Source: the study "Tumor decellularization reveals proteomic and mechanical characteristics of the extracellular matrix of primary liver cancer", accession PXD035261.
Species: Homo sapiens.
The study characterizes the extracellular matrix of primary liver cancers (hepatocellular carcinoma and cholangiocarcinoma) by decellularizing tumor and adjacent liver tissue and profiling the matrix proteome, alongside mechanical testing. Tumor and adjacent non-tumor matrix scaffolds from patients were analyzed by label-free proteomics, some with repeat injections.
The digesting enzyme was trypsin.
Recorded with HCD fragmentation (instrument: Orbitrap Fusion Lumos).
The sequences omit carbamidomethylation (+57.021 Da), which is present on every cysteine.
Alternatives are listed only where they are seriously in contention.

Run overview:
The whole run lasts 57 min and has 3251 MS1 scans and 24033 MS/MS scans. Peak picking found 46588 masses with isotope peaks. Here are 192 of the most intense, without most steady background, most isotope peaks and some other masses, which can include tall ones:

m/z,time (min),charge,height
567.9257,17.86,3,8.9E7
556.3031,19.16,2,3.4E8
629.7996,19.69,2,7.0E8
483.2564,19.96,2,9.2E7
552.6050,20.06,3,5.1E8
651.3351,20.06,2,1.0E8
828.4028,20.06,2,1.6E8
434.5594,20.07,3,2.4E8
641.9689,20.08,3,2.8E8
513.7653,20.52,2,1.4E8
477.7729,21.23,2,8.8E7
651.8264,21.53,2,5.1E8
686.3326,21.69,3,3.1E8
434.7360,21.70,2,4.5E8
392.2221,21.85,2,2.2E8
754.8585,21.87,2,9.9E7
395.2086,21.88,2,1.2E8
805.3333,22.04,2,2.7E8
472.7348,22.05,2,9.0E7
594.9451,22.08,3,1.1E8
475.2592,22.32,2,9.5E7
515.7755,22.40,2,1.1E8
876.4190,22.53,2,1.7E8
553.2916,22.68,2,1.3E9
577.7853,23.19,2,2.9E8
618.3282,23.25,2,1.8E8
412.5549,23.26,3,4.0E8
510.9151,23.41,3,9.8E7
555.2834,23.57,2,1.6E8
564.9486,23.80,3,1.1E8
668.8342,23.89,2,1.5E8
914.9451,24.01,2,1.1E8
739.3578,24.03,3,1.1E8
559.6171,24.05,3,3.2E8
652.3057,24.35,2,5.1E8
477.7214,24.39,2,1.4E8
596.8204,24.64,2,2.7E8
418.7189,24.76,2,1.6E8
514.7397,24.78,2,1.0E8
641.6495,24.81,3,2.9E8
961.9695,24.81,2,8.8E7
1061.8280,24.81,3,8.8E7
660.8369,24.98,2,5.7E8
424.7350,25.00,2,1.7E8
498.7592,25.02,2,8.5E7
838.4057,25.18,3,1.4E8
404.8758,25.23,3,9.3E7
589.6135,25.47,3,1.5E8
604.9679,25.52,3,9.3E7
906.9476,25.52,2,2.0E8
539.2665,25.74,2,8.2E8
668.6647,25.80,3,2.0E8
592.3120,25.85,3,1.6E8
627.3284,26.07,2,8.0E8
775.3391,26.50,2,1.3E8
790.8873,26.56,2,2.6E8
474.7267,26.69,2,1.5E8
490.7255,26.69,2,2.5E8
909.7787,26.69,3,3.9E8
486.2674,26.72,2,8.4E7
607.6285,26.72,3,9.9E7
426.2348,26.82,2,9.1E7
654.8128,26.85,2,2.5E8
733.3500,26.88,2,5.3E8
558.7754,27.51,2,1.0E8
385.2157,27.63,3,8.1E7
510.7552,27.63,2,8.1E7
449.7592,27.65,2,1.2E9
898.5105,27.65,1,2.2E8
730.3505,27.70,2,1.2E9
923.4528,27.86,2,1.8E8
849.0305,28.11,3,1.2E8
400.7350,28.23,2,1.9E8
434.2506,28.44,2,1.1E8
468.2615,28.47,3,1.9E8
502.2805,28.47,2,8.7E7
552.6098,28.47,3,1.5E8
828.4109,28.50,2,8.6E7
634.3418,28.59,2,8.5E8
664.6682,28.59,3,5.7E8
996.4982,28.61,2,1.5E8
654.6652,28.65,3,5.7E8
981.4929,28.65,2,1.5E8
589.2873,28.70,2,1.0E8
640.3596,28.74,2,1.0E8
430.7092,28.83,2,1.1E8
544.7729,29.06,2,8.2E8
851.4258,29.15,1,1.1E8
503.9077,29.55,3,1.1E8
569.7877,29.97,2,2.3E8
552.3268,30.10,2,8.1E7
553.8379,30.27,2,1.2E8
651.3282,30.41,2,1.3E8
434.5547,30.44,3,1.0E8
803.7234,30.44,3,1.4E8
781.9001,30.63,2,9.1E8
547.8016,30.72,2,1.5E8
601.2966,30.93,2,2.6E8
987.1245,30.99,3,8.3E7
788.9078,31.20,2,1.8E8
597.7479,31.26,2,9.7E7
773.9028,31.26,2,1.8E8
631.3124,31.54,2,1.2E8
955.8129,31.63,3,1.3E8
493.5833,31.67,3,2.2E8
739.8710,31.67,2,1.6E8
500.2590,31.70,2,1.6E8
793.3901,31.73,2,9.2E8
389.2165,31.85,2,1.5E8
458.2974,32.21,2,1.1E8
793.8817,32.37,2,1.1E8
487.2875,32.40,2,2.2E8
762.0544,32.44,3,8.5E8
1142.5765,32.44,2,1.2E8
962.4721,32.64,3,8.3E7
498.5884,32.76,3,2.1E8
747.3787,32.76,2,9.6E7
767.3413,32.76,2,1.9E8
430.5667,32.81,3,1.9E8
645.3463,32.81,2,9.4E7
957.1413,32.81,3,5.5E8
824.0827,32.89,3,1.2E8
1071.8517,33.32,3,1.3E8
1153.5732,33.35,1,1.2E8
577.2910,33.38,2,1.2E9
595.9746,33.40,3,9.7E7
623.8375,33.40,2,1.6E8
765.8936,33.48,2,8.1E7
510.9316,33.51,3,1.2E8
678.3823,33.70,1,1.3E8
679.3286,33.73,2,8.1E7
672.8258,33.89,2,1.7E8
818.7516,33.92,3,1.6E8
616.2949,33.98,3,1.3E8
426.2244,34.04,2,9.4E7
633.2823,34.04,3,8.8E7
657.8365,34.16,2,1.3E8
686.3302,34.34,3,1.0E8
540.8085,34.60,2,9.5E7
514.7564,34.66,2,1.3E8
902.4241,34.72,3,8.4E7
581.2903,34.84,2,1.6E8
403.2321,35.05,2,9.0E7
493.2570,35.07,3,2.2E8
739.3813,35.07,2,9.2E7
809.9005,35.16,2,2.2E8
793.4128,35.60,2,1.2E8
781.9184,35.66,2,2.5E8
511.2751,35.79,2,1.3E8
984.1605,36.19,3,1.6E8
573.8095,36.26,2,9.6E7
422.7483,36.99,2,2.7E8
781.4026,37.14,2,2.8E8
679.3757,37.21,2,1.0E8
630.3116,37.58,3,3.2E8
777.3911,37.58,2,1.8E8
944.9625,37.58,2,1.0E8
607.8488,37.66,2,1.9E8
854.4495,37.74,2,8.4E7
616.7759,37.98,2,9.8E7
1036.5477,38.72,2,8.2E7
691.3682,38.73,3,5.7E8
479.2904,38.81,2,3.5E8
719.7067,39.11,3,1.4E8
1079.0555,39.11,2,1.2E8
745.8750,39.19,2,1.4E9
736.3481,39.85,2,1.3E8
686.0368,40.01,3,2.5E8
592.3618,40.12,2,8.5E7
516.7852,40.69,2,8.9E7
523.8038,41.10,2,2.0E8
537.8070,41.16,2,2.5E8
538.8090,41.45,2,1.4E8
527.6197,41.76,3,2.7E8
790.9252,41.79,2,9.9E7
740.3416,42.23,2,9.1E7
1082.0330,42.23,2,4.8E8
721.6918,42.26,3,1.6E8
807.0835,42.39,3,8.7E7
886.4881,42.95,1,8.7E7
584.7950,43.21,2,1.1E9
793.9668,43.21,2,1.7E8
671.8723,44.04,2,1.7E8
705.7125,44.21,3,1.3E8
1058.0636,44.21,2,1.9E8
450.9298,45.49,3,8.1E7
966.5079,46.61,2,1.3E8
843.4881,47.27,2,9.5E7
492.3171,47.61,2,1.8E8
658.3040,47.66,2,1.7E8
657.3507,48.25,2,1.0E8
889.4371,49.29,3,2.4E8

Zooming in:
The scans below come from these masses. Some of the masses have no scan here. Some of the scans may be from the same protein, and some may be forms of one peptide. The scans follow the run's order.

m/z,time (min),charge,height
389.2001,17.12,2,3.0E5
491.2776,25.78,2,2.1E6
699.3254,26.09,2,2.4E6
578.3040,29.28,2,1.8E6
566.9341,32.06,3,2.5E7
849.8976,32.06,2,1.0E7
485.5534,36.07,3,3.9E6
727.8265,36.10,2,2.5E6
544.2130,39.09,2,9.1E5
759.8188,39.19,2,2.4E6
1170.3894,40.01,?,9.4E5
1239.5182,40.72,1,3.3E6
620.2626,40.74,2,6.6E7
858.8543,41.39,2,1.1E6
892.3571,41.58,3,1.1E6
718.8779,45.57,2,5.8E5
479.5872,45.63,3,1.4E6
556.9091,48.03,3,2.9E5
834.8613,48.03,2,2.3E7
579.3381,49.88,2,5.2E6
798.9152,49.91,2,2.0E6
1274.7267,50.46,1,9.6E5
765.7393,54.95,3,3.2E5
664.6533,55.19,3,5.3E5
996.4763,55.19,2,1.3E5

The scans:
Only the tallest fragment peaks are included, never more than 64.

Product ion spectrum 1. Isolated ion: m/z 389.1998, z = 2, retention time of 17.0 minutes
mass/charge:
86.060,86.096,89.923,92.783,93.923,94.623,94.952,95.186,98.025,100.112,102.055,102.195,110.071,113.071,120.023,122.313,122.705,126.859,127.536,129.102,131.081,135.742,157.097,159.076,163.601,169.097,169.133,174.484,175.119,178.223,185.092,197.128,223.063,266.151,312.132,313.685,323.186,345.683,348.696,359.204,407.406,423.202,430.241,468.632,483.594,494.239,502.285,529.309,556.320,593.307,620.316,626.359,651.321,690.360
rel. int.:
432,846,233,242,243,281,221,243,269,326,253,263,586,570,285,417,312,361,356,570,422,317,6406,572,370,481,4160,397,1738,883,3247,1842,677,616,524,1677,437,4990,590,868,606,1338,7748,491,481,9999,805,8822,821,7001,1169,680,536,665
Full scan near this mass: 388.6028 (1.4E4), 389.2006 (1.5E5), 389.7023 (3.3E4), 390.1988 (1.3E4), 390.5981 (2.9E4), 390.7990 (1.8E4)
Proposed sequence: SPVAM[Oxidation]TR
Match confidence: near certain, 98%
Other candidates: none in contention
From: Laminin subunit alpha-5 (LAMA5, O15230)
Interpreted peaks:
- 157.097: a(2)
- 169.133: int PV-CO
- 175.119: y(1)
- 185.092: b(2)
- 197.128: int PV
- 266.151: b(3)-H2O
- 313.685: y(6)-CH4SO 2+
- 345.683: y(6) 2+
- 359.204: y(3)-CH4SO
- 423.202: y(3)
- 430.241: y(4)-CH4SO
- 494.239: y(4)
- 529.309: y(5)-CH4SO
- 593.307: y(5)
- 626.359: y(6)-CH4SO
- 690.360: y(6)

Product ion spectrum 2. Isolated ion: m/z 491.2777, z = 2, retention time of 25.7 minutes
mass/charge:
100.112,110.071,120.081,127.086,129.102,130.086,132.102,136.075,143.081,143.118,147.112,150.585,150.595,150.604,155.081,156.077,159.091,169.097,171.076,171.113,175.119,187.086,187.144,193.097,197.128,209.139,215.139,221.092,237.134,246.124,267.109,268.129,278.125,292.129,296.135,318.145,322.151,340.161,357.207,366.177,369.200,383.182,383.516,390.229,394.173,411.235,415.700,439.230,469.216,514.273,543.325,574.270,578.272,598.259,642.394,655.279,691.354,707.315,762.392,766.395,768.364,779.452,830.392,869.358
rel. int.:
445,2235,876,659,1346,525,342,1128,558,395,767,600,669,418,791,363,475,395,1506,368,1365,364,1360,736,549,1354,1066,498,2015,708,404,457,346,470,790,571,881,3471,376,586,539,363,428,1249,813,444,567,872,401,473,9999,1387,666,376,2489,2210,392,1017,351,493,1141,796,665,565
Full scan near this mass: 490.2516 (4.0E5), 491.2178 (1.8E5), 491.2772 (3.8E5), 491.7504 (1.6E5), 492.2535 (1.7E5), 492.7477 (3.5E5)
Proposed sequence: TTHVPTLGR
Match confidence: very likely, 95%
Other candidates: none in contention
From: Laminin subunit alpha-5 (LAMA5, O15230)
Interpreted peaks:
- 110.071: Imm-H
- 175.119: y(1)
- 322.151: b(3)-H2O
- 340.161: b(3)
- 390.229: y(7) 2+
- 411.235: a(4)
- 439.230: b(4)
- 543.325: y(5)
- 642.394: y(6)
- 779.452: y(7)

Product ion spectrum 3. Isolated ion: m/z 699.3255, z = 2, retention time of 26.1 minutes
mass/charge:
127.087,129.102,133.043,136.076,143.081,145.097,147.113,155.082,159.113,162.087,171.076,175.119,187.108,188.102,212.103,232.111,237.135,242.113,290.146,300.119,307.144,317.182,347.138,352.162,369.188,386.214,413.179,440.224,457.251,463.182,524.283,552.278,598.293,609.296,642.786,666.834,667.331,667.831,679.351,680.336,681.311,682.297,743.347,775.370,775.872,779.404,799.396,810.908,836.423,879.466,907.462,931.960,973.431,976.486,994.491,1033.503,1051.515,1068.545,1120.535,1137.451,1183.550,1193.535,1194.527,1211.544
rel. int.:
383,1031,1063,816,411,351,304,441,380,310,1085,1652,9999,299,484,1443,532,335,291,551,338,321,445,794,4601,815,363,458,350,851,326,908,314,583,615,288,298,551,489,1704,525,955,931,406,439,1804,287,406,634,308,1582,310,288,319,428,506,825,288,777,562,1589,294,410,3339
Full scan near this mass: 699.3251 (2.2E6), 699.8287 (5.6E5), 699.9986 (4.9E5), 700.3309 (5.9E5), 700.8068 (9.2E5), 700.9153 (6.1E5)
Proposed sequence: SVEVHGAVGASGCPA
Match confidence: near certain, 99%
Other candidates: none in contention
From: Laminin subunit alpha-5 (LAMA5, O15230)
Interpreted peaks:
- 133.043: Imm-C(cam)
- 159.113: a(2)
- 187.108: b(2)
- 237.135: int VH
- 347.138: y(3)
- 524.283: a(5)
- 552.278: b(5)
- 609.296: b(6)
- 680.336: b(7)
- 779.404: b(8)
- 836.423: b(9)
- 879.466: a(10)
- 907.462: b(10)
- 976.486: b(11)-H2O
- 994.491: b(11)
- 1033.503: b(12)-H2O
- 1051.515: b(12)
- 1183.550: a(13)
- 1193.535: b(13)-H2O
- 1211.544: b(13)

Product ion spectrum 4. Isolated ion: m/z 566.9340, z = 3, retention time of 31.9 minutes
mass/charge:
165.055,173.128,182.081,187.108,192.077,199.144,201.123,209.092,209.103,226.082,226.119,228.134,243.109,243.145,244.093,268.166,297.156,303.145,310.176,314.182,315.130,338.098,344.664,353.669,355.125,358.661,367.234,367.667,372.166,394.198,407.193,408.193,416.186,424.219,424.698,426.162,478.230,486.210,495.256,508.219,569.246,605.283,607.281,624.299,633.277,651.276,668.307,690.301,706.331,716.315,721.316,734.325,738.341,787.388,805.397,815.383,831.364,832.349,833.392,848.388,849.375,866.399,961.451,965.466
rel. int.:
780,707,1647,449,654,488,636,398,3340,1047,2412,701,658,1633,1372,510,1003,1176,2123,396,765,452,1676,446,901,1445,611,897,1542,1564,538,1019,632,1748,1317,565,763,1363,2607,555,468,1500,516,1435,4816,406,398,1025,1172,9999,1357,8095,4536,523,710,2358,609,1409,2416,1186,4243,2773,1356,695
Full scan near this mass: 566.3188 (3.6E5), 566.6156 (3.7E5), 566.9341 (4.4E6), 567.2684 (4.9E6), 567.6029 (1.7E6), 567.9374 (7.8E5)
Proposed sequence: AHYGGFTVQNEANKY
Match confidence: near certain, 99%
Other candidates: none in contention
From: Fibrinogen beta chain (FGB, P02675)
Interpreted peaks:
- 173.128: int TV-CO
- 182.081: y(1)
- 201.123: int TV
- 209.103: b(2)
- 226.082: int NE-H2O
- 228.134: int VQ
- 243.109: int QN
- 243.145: int NK
- 244.093: int NE
- 310.176: y(2)
- 314.182: int ANK
- 315.130: int NEA
- 358.661: b(7)-H2O 2+
- 367.667: b(7) 2+
- 372.166: b(3)
- 407.193: y(3)-NH3
- 408.193: b(8)-H2O 2+
- 424.219: y(3)
- 424.698: y(7)-H2O 2+
- 478.230: y(4)-NH3
- 486.210: b(5)
- 495.256: y(4)
- 605.283: a(6)
- 624.299: y(5)
- 633.277: b(6)
- 706.331: a(7)
- 716.315: b(7)-H2O
- 721.316: y(6)-NH3
- 734.325: b(7)
- 738.341: y(6)
- 805.397: a(8)
- 815.383: b(8)-H2O
- 833.392: b(8)
- 848.388: y(7)-H2O
- 849.375: y(7)-NH3
- 866.399: y(7)
- 961.451: b(9)
- 965.466: y(8)

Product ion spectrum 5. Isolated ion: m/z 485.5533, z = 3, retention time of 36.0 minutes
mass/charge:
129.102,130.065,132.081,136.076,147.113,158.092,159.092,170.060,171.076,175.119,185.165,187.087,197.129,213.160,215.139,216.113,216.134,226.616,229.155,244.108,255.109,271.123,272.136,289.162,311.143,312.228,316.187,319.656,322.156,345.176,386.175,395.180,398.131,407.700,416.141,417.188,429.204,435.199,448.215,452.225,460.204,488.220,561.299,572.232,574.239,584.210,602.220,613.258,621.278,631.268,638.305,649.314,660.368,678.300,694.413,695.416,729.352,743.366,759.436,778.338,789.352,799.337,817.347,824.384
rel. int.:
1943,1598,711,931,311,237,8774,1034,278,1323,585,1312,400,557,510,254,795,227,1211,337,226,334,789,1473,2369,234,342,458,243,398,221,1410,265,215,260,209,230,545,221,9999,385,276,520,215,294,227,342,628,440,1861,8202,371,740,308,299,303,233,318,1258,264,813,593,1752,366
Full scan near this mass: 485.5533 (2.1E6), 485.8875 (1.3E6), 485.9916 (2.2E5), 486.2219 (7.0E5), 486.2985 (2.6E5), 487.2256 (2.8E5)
Proposed sequence: SKEDGGGWWYNR
Match confidence: near certain, 99%
Other candidates: none in contention
From: Fibrinogen beta chain (FGB, P02675)
Interpreted peaks:
- 136.076: Imm-Y
- 158.092: y(1)-NH3
- 159.092: Imm-W
- 175.119: y(1)
- 216.113: int GW-CO
- 216.134: b(2)
- 226.616: y(3) 2+
- 244.108: int GW
- 272.136: y(2)-NH3
- 289.162: y(2)
- 311.143: y(4)-NH3 2+
- 319.656: y(4) 2+
- 345.176: b(3)
- 435.199: y(3)-NH3
- 452.225: y(3)
- 460.204: b(4)
- 613.258: b(7)-H2O
- 621.278: y(4)-NH3
- 631.268: b(7)
- 638.305: y(4)
- 789.352: a(8)
- 799.337: b(8)-H2O
- 817.347: b(8)
- 824.384: y(5)

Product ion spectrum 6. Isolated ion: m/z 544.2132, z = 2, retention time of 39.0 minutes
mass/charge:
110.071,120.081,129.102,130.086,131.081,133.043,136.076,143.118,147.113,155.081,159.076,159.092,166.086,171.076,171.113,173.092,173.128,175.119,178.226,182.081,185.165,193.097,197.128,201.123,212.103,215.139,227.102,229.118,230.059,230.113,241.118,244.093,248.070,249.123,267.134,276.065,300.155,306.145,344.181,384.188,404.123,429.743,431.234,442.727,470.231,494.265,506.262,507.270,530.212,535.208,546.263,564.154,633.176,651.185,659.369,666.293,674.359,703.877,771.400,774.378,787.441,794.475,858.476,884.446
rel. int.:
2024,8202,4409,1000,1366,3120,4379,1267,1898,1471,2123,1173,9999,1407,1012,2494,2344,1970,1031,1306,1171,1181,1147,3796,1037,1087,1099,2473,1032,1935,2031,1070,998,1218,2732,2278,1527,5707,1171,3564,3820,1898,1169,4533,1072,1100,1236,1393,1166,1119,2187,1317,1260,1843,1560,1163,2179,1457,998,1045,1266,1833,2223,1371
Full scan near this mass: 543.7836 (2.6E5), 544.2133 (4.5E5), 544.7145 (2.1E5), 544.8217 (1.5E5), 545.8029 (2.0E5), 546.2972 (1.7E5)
Proposed sequence: CDQCSLGTF
Match confidence: near certain, 99%
Other candidates: none in contention
From: Laminin subunit alpha-5 (LAMA5, O15230)
Interpreted peaks:
- 120.081: Imm-F
- 133.043: a(1)
- 166.086: y(1)
- 248.070: a(2)
- 249.123: y(2)-H2O
- 267.134: y(2)
- 276.065: b(2)
- 306.145: y(3)-H2O
- 404.123: b(3)
- 506.262: y(5)-H2O
- 535.208: p-H2O 2+
- 564.154: b(4)
- 633.176: b(5)-H2O
- 651.185: b(5)
- 666.293: y(6)-H2O

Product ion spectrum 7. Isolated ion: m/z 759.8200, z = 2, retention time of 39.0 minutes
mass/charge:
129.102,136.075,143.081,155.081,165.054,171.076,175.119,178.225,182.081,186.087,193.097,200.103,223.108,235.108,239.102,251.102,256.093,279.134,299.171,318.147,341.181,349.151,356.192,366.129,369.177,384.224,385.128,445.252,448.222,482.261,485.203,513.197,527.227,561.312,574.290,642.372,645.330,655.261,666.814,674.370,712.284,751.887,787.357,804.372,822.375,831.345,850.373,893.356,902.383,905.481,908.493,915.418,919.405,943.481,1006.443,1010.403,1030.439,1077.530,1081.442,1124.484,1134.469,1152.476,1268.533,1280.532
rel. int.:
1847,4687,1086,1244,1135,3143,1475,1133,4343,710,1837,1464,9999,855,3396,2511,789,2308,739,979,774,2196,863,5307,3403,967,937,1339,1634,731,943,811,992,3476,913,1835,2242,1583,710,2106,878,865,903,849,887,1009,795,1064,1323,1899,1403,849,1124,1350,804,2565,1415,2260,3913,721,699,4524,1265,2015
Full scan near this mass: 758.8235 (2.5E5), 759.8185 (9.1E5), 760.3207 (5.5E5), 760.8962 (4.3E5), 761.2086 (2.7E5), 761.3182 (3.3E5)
Proposed sequence: SYDFISHCAAQGY
Match confidence: near certain, 99%
Other candidates: none in contention
From: Laminin subunit alpha-5 (LAMA5, O15230)
Interpreted peaks:
- 136.075: Imm-Y
- 143.081: int AA
- 182.081: y(1)
- 186.087: int QG
- 200.103: int AQ
- 223.108: a(2)
- 239.102: y(2)
- 251.102: b(2)
- 349.151: y(3)-H2O
- 366.129: b(3)
- 385.128: int SHC
- 485.203: a(4)
- 513.197: b(4)
- 822.375: a(7)
- 850.373: b(7)
- 893.356: y(8)
- 1006.443: y(9)
- 1010.403: b(8)
- 1081.442: b(9)
- 1124.484: a(10)
- 1134.469: b(10)-H2O
- 1152.476: b(10)
- 1268.533: y(11)
- 1280.532: b(11)

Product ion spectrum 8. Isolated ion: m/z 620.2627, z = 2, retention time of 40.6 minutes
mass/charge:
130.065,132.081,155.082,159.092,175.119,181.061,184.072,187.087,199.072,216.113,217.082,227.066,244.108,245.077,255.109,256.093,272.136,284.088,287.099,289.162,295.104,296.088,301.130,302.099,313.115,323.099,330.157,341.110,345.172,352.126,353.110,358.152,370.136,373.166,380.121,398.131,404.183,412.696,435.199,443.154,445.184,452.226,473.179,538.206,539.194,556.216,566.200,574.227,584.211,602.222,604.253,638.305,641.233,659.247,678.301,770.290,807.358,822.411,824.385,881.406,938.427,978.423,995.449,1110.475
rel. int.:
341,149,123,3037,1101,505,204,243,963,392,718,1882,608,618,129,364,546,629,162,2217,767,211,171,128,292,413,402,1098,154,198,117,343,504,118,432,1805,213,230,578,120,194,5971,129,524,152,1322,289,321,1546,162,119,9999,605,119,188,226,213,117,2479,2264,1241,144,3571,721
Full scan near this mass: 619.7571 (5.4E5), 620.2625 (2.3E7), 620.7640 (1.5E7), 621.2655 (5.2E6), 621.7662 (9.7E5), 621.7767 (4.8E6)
Against scan 5, the neutral mass is about 215.13 Da lighter. The peaks in common include that scan's y(1), y(2), y(3), y(4) and y(5). Shifted by that mass: scan 5's b(4) to 245.077 (b(2) here), b(8) to 602.222 (b(6) here).
Proposed sequence: EDGGGWWYNR
Match confidence: near certain, 99%
Other candidates: none in contention
From: Fibrinogen beta chain (FGB, P02675)
Interpreted peaks:
- 159.092: Imm-W
- 175.119: y(1)
- 216.113: int GW-CO
- 217.082: a(2)
- 227.066: b(2)-H2O
- 244.108: int GW
- 245.077: b(2)
- 272.136: y(2)-NH3
- 284.088: b(3)-H2O
- 287.099: int DGGG
- 289.162: y(2)
- 301.130: int GGW
- 302.099: b(3)
- 341.110: b(4)-H2O
- 345.172: int WW-CO
- 358.152: int GGGW
- 373.166: int WW
- 398.131: b(5)-H2O
- 404.183: y(5)-NH3 2+
- 412.696: y(5) 2+
- 435.199: y(3)-NH3
- 452.226: y(3)
- 574.227: a(6)
- 584.211: b(6)-H2O
- 602.222: b(6)
- 638.305: y(4)
- 770.290: b(7)-H2O
- 807.358: y(5)-NH3
- 824.385: y(5)
- 881.406: y(6)
- 938.427: y(7)
- 978.423: y(8)-NH3
- 995.449: y(8)
- 1110.475: y(9)

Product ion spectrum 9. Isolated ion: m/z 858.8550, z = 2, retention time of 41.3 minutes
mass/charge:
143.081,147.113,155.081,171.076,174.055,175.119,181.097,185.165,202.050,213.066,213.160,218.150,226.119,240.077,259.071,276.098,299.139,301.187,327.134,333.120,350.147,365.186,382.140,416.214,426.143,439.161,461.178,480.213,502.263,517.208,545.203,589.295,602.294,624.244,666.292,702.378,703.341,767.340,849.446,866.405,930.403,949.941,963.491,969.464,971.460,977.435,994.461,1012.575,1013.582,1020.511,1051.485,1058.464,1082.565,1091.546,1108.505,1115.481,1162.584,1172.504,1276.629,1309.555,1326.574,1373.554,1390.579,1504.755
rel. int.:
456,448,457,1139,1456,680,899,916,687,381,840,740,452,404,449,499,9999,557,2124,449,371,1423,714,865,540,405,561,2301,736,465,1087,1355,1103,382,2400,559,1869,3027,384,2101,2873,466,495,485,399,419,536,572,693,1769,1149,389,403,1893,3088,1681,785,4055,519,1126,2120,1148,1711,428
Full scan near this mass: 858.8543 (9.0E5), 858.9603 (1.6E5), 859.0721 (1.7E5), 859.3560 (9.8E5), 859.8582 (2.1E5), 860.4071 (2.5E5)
Proposed sequence: YYW[Dioxidation]GGQYTWDM[Oxidation]AK
Match confidence: very likely, 90%
Other candidates: none in contention
From: Fibrinogen beta chain (FGB, P02675)
Interpreted peaks:
- 147.113: y(1)
- 218.150: y(2)
- 276.098: int W[Dioxidation]G
- 299.139: a(2)
- 301.187: y(3)-CH4SO
- 327.134: b(2)
- 333.120: int W[Dioxidation]GG
- 365.186: y(3)
- 382.140: int YW[Dioxidation]
- 416.214: y(4)-CH4SO
- 439.161: int YW[Dioxidation]G
- 461.178: int W[Dioxidation]GGQ
- 480.213: y(4)
- 517.208: a(3)
- 545.203: b(3)
- 602.294: y(5)-CH4SO
- 666.292: y(5)
- 703.341: y(6)-CH4SO
- 767.340: y(6)
- 866.405: y(7)-CH4SO
- 930.403: y(7)
- 994.461: y(8)-CH4SO
- 1051.485: y(9)-CH4SO
- 1058.464: y(8)
- 1108.505: y(10)-CH4SO
- 1115.481: y(9)
- 1172.504: y(10)
- 1326.574: y(11)-CH4SO
- 1373.554: y(11)-NH3
- 1390.579: y(11)

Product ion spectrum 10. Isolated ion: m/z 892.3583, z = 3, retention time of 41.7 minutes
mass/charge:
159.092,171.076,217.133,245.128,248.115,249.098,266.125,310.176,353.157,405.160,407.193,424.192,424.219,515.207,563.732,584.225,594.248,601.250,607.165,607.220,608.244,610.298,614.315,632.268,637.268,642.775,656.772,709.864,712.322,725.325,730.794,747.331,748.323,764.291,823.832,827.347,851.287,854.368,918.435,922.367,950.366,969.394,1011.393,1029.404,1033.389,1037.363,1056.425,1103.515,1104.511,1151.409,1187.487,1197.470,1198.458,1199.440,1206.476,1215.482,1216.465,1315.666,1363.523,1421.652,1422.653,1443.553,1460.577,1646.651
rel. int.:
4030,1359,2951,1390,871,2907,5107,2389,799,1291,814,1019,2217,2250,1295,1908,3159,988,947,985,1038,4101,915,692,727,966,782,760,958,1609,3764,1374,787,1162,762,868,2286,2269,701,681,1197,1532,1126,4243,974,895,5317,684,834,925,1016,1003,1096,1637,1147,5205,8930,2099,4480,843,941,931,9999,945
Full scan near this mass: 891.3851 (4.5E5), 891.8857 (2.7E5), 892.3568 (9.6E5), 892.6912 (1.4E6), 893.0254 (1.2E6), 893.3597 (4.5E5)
Proposed sequence: HQSACKDSDWPFCSDEDWNYK
Match confidence: near certain, 99%
Other candidates: none in contention
From: Fibrinogen alpha chain (FGA, P02671)
Interpreted peaks:
- 159.092: Imm-W
- 217.133: int PF-CO
- 245.128: int PF
- 248.115: b(2)-H2O
- 249.098: b(2)-NH3
- 266.125: b(2)
- 310.176: y(2)
- 353.157: b(3)
- 405.160: int PFC
- 407.193: y(3)-NH3
- 424.192: b(4)
- 424.219: y(3)
- 515.207: b(9) 2+
- 584.225: b(5)
- 607.220: int PFCSD
- 608.244: b(10) 2+
- 610.298: y(4)
- 656.772: b(11) 2+
- 712.322: b(6)
- 725.325: y(5)
- 730.794: y(11) 2+
- 823.832: y(12) 2+
- 827.347: b(7)
- 854.368: y(6)
- 969.394: y(7)
- 1011.393: b(9)-H2O
- 1029.404: b(9)
- 1033.389: b(17) 2+
- 1056.425: y(8)
- 1187.487: a(10)
- 1197.470: b(10)-H2O
- 1198.458: b(10)-NH3
- 1199.440: y(9)-NH3
- 1215.482: b(10)
- 1216.465: y(9)
- 1363.523: y(10)
- 1443.553: y(11)-NH3
- 1460.577: y(11)
- 1646.651: y(12)

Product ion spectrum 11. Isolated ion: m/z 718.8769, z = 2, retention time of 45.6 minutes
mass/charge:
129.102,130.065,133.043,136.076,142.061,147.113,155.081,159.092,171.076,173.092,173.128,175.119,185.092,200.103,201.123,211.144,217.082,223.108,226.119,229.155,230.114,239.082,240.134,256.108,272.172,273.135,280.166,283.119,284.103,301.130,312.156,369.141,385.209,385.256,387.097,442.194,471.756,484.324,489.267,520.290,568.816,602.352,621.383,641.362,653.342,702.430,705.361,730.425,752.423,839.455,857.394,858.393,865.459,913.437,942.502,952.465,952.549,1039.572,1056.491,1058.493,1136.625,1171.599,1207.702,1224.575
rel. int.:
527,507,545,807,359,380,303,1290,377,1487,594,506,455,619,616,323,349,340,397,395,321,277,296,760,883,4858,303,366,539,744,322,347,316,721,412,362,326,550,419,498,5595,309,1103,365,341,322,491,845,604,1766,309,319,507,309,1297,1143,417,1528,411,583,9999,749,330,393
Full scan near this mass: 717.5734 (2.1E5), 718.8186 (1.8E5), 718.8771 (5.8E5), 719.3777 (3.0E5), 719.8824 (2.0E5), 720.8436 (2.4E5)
Proposed sequence: NWPSLSMHVLPR
Match confidence: near certain, 99%
Other candidates: none in contention
From: Laminin subunit alpha-5 (LAMA5, O15230)
Interpreted peaks:
- 159.092: Imm-W
- 173.128: int SL-CO
- 175.119: y(1)
- 185.092: int PS
- 201.123: int SL
- 211.144: int LP
- 272.172: y(2)
- 273.135: a(2)
- 283.119: b(2)-H2O
- 284.103: b(2)-NH3
- 301.130: b(2)
- 385.209: int PSLS
- 385.256: y(3)
- 484.324: y(4)
- 520.290: y(9) 2+
- 568.816: y(10) 2+
- 621.383: y(5)
- 653.342: y(11)-NH3 2+
- 752.423: y(6)
- 839.455: y(7)
- 1039.572: y(9)
- 1136.625: y(10)

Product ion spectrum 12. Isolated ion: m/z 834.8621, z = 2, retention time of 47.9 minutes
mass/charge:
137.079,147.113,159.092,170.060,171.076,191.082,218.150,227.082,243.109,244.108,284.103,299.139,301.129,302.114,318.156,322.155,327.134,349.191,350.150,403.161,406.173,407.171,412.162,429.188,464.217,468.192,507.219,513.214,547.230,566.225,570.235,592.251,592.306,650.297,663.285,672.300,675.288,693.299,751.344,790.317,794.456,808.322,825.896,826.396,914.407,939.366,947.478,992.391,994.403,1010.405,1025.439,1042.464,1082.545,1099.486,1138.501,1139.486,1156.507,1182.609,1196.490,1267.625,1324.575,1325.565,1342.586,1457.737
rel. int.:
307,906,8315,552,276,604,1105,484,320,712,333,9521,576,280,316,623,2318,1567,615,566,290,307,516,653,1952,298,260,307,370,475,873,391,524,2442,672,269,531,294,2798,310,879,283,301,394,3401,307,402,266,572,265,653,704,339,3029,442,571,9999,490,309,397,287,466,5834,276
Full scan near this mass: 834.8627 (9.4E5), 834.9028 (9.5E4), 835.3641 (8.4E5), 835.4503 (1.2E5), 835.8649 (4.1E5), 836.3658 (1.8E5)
Against scan 9, the neutral mass is about 47.99 Da lighter. The peaks in common include scan 9's b(2), y(1) and y(2). Moved by the same mass: scan 9's y(11) to 1342.586.
Proposed sequence: YYWGGQYTWDMAK
Match confidence: near certain, 99%
Other candidates: none in contention
From: Fibrinogen beta chain (FGB, P02675)
Interpreted peaks:
- 147.113: y(1)
- 159.092: Imm-W
- 218.150: y(2)
- 243.109: int GGQ
- 244.108: int WG
- 299.139: a(2)
- 301.129: int WGG
- 302.114: int WD
- 322.155: int YW-CO
- 327.134: b(2)
- 349.191: y(3)
- 350.150: int YW
- 403.161: int TWD
- 406.173: int GGQY
- 407.171: int YWG
- 429.188: int WGGQ
- 464.217: y(4)
- 513.214: b(3)
- 566.225: int YTWD
- 570.235: b(4)
- 650.297: y(5)
- 663.285: y(11)-NH3 2+
- 751.344: y(6)
- 914.407: y(7)
- 1025.439: y(8)-NH3
- 1042.464: y(8)
- 1099.486: y(9)
- 1138.501: y(10)-H2O
- 1139.486: y(10)-NH3
- 1156.507: y(10)
- 1324.575: y(11)-H2O
- 1325.565: y(11)-NH3
- 1342.586: y(11)

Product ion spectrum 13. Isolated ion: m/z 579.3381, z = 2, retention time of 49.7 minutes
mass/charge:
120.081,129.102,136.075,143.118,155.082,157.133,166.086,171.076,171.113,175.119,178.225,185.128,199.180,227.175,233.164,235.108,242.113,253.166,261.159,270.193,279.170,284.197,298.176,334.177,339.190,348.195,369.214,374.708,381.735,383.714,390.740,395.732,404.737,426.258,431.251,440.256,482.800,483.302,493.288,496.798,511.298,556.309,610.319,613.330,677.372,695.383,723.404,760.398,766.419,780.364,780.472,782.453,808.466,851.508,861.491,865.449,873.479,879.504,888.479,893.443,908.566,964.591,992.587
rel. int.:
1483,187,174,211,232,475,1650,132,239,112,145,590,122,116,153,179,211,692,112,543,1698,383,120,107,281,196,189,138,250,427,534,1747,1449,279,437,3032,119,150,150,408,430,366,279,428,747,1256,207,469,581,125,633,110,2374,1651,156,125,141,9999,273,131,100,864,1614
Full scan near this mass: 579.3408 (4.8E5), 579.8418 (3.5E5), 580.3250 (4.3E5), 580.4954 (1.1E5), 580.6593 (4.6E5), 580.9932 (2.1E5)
Proposed sequence: LRPGSPSLALF
Match confidence: near certain, 99%
Other candidates: none in contention
From: Laminin subunit alpha-5 (LAMA5, O15230)
Interpreted peaks:
- 120.081: Imm-F
- 155.082: int PG
- 157.133: int LA-CO
- 166.086: y(1)
- 185.128: int LA
- 242.113: int PGS
- 253.166: b(2)-NH3
- 261.159: y(2)-H2O
- 270.193: b(2)
- 279.170: y(2)
- 298.176: int PSL
- 339.190: b(7)-H2O 2+
- 348.195: b(7) 2+
- 369.214: int PSLA
- 395.732: b(8)-H2O 2+
- 404.737: b(8) 2+
- 431.251: b(9)-H2O 2+
- 440.256: b(9) 2+
- 483.302: a(5)
- 493.288: b(5)-H2O
- 496.798: b(10) 2+
- 511.298: b(5)
- 677.372: b(7)-H2O
- 695.383: b(7)
- 780.472: a(8)
- 808.466: b(8)
- 851.508: a(9)
- 861.491: b(9)-H2O
- 879.504: b(9)
- 888.479: y(9)
- 964.591: a(10)
- 992.587: b(10)

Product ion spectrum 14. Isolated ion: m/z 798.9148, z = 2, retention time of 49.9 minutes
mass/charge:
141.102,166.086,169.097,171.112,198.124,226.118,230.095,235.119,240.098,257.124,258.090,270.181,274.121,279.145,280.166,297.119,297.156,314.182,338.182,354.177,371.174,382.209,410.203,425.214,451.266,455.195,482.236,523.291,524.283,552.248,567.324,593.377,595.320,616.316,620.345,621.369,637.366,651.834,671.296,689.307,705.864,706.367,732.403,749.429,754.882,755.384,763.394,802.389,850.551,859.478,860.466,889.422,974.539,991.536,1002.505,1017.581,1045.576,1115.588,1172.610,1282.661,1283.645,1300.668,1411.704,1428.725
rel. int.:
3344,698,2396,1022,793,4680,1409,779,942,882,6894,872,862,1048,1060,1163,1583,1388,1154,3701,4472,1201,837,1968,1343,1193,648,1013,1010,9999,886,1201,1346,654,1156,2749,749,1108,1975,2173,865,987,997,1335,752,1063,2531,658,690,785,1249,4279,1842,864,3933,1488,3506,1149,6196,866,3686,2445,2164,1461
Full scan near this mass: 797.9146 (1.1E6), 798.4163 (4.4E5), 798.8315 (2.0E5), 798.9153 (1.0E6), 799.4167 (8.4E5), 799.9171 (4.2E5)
Proposed sequence: APQQGLLSLHPCLY
Match confidence: near certain, 99%
Other candidates: none in contention
From: Laminin subunit alpha-5 (LAMA5, O15230)
Interpreted peaks:
- 141.102: a(2)
- 169.097: b(2)
- 171.112: int GL
- 198.124: int PQ-CO
- 226.118: int PQ
- 230.095: int PC-CO
- 235.119: int HP
- 257.124: int QQ
- 258.090: int PC
- 274.121: int CL
- 279.145: b(3)-H2O
- 297.156: b(3)
- 338.182: int SLH
- 354.177: int PQQ
- 371.174: int PCL
- 425.214: b(4)
- 451.266: int LSLH
- 455.195: y(3)
- 482.236: b(5)
- 523.291: b(10) 2+
- 524.283: int PQQGL
- 552.248: y(4)
- 567.324: a(6)
- 595.320: b(6)
- 637.366: int PQQGLL
- 651.834: b(12) 2+
- 689.307: y(5)
- 705.864: y(12)-H2O 2+
- 706.367: y(12)-H2O 2+ iso1
- 754.882: y(13)-NH3 2+
- 755.384: y(13)-NH3 2+ iso1
- 763.394: y(13) 2+
- 802.389: y(6)
- 889.422: y(7)
- 1002.505: y(8)
- 1017.581: a(10)
- 1045.576: b(10)
- 1115.588: y(9)
- 1172.610: y(10)
- 1282.661: y(11)-H2O
- 1283.645: y(11)-NH3
- 1300.668: y(11)
- 1411.704: y(12)-NH3
- 1428.725: y(12)

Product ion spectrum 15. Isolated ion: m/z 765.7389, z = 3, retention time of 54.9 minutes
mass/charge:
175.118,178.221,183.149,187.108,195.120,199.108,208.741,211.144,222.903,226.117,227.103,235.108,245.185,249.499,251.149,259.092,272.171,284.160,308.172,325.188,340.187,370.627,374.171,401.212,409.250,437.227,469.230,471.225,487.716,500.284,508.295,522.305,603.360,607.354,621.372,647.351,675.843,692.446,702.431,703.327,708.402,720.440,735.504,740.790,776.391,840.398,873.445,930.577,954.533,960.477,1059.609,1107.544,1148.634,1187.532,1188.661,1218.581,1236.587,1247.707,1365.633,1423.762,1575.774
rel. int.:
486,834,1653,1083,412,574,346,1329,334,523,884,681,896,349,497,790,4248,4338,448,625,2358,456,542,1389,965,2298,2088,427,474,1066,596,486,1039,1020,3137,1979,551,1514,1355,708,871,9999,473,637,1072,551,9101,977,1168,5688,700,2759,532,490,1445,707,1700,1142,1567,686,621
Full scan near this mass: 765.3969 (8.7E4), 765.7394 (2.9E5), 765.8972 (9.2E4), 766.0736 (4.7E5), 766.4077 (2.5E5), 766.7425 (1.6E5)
Proposed sequence: LHGVTLVPIEEFSPEFVEPR
Match confidence: near certain, 99%
Other candidates: none in contention
From: Laminin subunit alpha-5 (LAMA5, O15230)
Interpreted peaks:
- 175.118: y(1)
- 183.149: int PI-CO
- 195.120: b(4)-H2O 2+
- 199.108: int PE-CO
- 211.144: int PI
- 227.103: int PE
- 235.108: int FS
- 251.149: b(2)
- 259.092: int EE
- 272.171: y(2)
- 308.172: b(3)
- 340.187: int PIE
- 374.171: int PEF
- 401.212: y(3)
- 409.250: b(8) 2+
- 437.227: y(7) 2+
- 469.230: int PIEE
- 500.284: y(4)
- 603.360: b(6)-H2O
- 621.372: b(6)
- 647.351: y(5)
- 692.446: a(7)
- 702.431: b(7)-H2O
- 703.327: int PIEEFS
- 720.440: b(7)
- 776.391: y(6)
- 873.445: y(7)
- 930.577: b(9)
- 960.477: y(8)
- 1059.609: b(10)
- 1107.544: y(9)
- 1188.661: b(11)
- 1218.581: y(10)-H2O
- 1236.587: y(10)
- 1365.633: y(11)
- 1575.774: y(13)

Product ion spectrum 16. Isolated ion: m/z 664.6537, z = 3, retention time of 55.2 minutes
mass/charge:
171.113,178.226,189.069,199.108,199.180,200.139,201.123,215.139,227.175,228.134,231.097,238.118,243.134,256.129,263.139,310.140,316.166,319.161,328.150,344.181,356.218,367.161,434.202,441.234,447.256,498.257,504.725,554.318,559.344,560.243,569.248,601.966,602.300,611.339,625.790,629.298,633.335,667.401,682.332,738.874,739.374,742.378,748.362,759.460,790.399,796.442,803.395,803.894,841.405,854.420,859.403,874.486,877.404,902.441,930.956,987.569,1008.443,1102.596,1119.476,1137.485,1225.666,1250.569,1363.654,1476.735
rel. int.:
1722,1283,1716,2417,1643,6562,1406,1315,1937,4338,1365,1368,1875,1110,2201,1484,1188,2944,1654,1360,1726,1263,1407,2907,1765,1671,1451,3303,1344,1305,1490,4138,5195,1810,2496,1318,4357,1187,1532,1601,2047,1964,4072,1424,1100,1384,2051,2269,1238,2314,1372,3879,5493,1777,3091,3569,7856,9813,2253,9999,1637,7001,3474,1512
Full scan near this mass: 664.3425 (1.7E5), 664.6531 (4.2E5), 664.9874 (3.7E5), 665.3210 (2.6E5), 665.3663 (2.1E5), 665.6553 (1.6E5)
Proposed sequence: MGPTELLIEMEDWKGDK
Match confidence: near certain, 99%
Other candidates: none in contention
From: Fibrinogen beta chain (FGB, P02675)
Interpreted peaks:
- 171.113: int PT-CO
- 189.069: b(2)
- 199.108: int PT
- 199.180: int LL-CO
- 215.139: int EL-CO
- 227.175: int LL
- 231.097: int TE
- 238.118: int GPT-H2O
- 243.134: int EL
- 256.129: int GPT
- 310.140: int PTE-H2O
- 319.161: y(3)
- 328.150: int PTE
- 344.181: int TEL
- 356.218: int ELL
- 441.234: int PTEL
- 447.256: y(4)
- 504.725: y(8) 2+
- 554.318: int PTELL
- 560.243: y(9)-H2O 2+
- 569.248: y(9) 2+
- 601.966: y(15) 3+
- 602.300: y(15) 3+ iso1
- 625.790: y(10) 2+
- 629.298: b(6)
- 633.335: y(5)
- 667.401: int PTELLI
- 682.332: y(11) 2+
- 738.874: y(12) 2+
- 739.374: y(12) 2+ iso1
- 742.378: b(7)
- 748.362: y(6)
- 803.395: y(13) 2+
- 803.894: y(13) 2+ iso1
- 877.404: y(7)
- 902.441: y(15) 2+
- 930.956: y(16) 2+
- 1008.443: y(8)
- 1119.476: y(9)-H2O
- 1137.485: y(9)
- 1250.569: y(10)
- 1363.654: y(11)
- 1476.735: y(12)
Likely co-fragmented peptide: NLDLDSIIAEVK/2 at m/z 665.37, with b(2) 228.134, y(5) 559.344, y(7) 759.460, y(8) 874.486, y(9) 987.569, y(10) 1102.596

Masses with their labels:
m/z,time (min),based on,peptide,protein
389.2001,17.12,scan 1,SPVAM[Oxidation]TR,LAMA5
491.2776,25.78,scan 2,TTHVPTLGR,LAMA5
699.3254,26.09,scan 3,SVEVHGAVGASGCPA,LAMA5
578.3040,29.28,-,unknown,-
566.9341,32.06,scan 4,AHYGGFTVQNEANKY,FGB
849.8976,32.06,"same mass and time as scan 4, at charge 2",AHYGGFTVQNEANKY,FGB
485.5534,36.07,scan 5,SKEDGGGWWYNR,FGB
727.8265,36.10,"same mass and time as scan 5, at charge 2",SKEDGGGWWYNR,FGB
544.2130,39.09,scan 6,CDQCSLGTF,LAMA5
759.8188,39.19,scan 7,SYDFISHCAAQGY,LAMA5
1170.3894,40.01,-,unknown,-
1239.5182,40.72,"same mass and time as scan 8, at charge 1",EDGGGWWYNR,FGB
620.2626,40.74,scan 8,EDGGGWWYNR,FGB
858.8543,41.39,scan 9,YYW[Dioxidation]GGQYTWDM[Oxidation]AK,FGB
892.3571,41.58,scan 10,HQSACKDSDWPFCSDEDWNYK,FGA
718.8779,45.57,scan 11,NWPSLSMHVLPR,LAMA5
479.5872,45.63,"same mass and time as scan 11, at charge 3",NWPSLSMHVLPR,LAMA5
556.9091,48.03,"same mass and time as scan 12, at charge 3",YYWGGQYTWDMAK,FGB
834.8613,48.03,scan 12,YYWGGQYTWDMAK,FGB
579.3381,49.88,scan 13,LRPGSPSLALF,LAMA5
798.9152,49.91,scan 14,APQQGLLSLHPCLY,LAMA5
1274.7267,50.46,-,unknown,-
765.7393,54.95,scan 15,LHGVTLVPIEEFSPEFVEPR,LAMA5
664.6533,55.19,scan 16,MGPTELLIEMEDWKGDK,FGB
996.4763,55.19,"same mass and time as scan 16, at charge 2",MGPTELLIEMEDWKGDK,FGB

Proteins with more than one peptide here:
- Scans 1, 2, 3, 6, 7, 11, 13, 14 and 15: 9 peptides of Laminin subunit alpha-5 (LAMA5, O15230). These scans cover residues 1134-1147, 1184-1203, 1290-1298, 1397-1409, 1607-1615, 3362-3373, 3385-3395 and 3673-3694 of its 3695 residues.
- Scans 4, 5, 8, 9, 12 and 16: 5 peptides of Fibrinogen beta chain (FGB, P02675). These scans cover residues 335-351, 354-368, 425-436 and 446-458 of its 491 residues.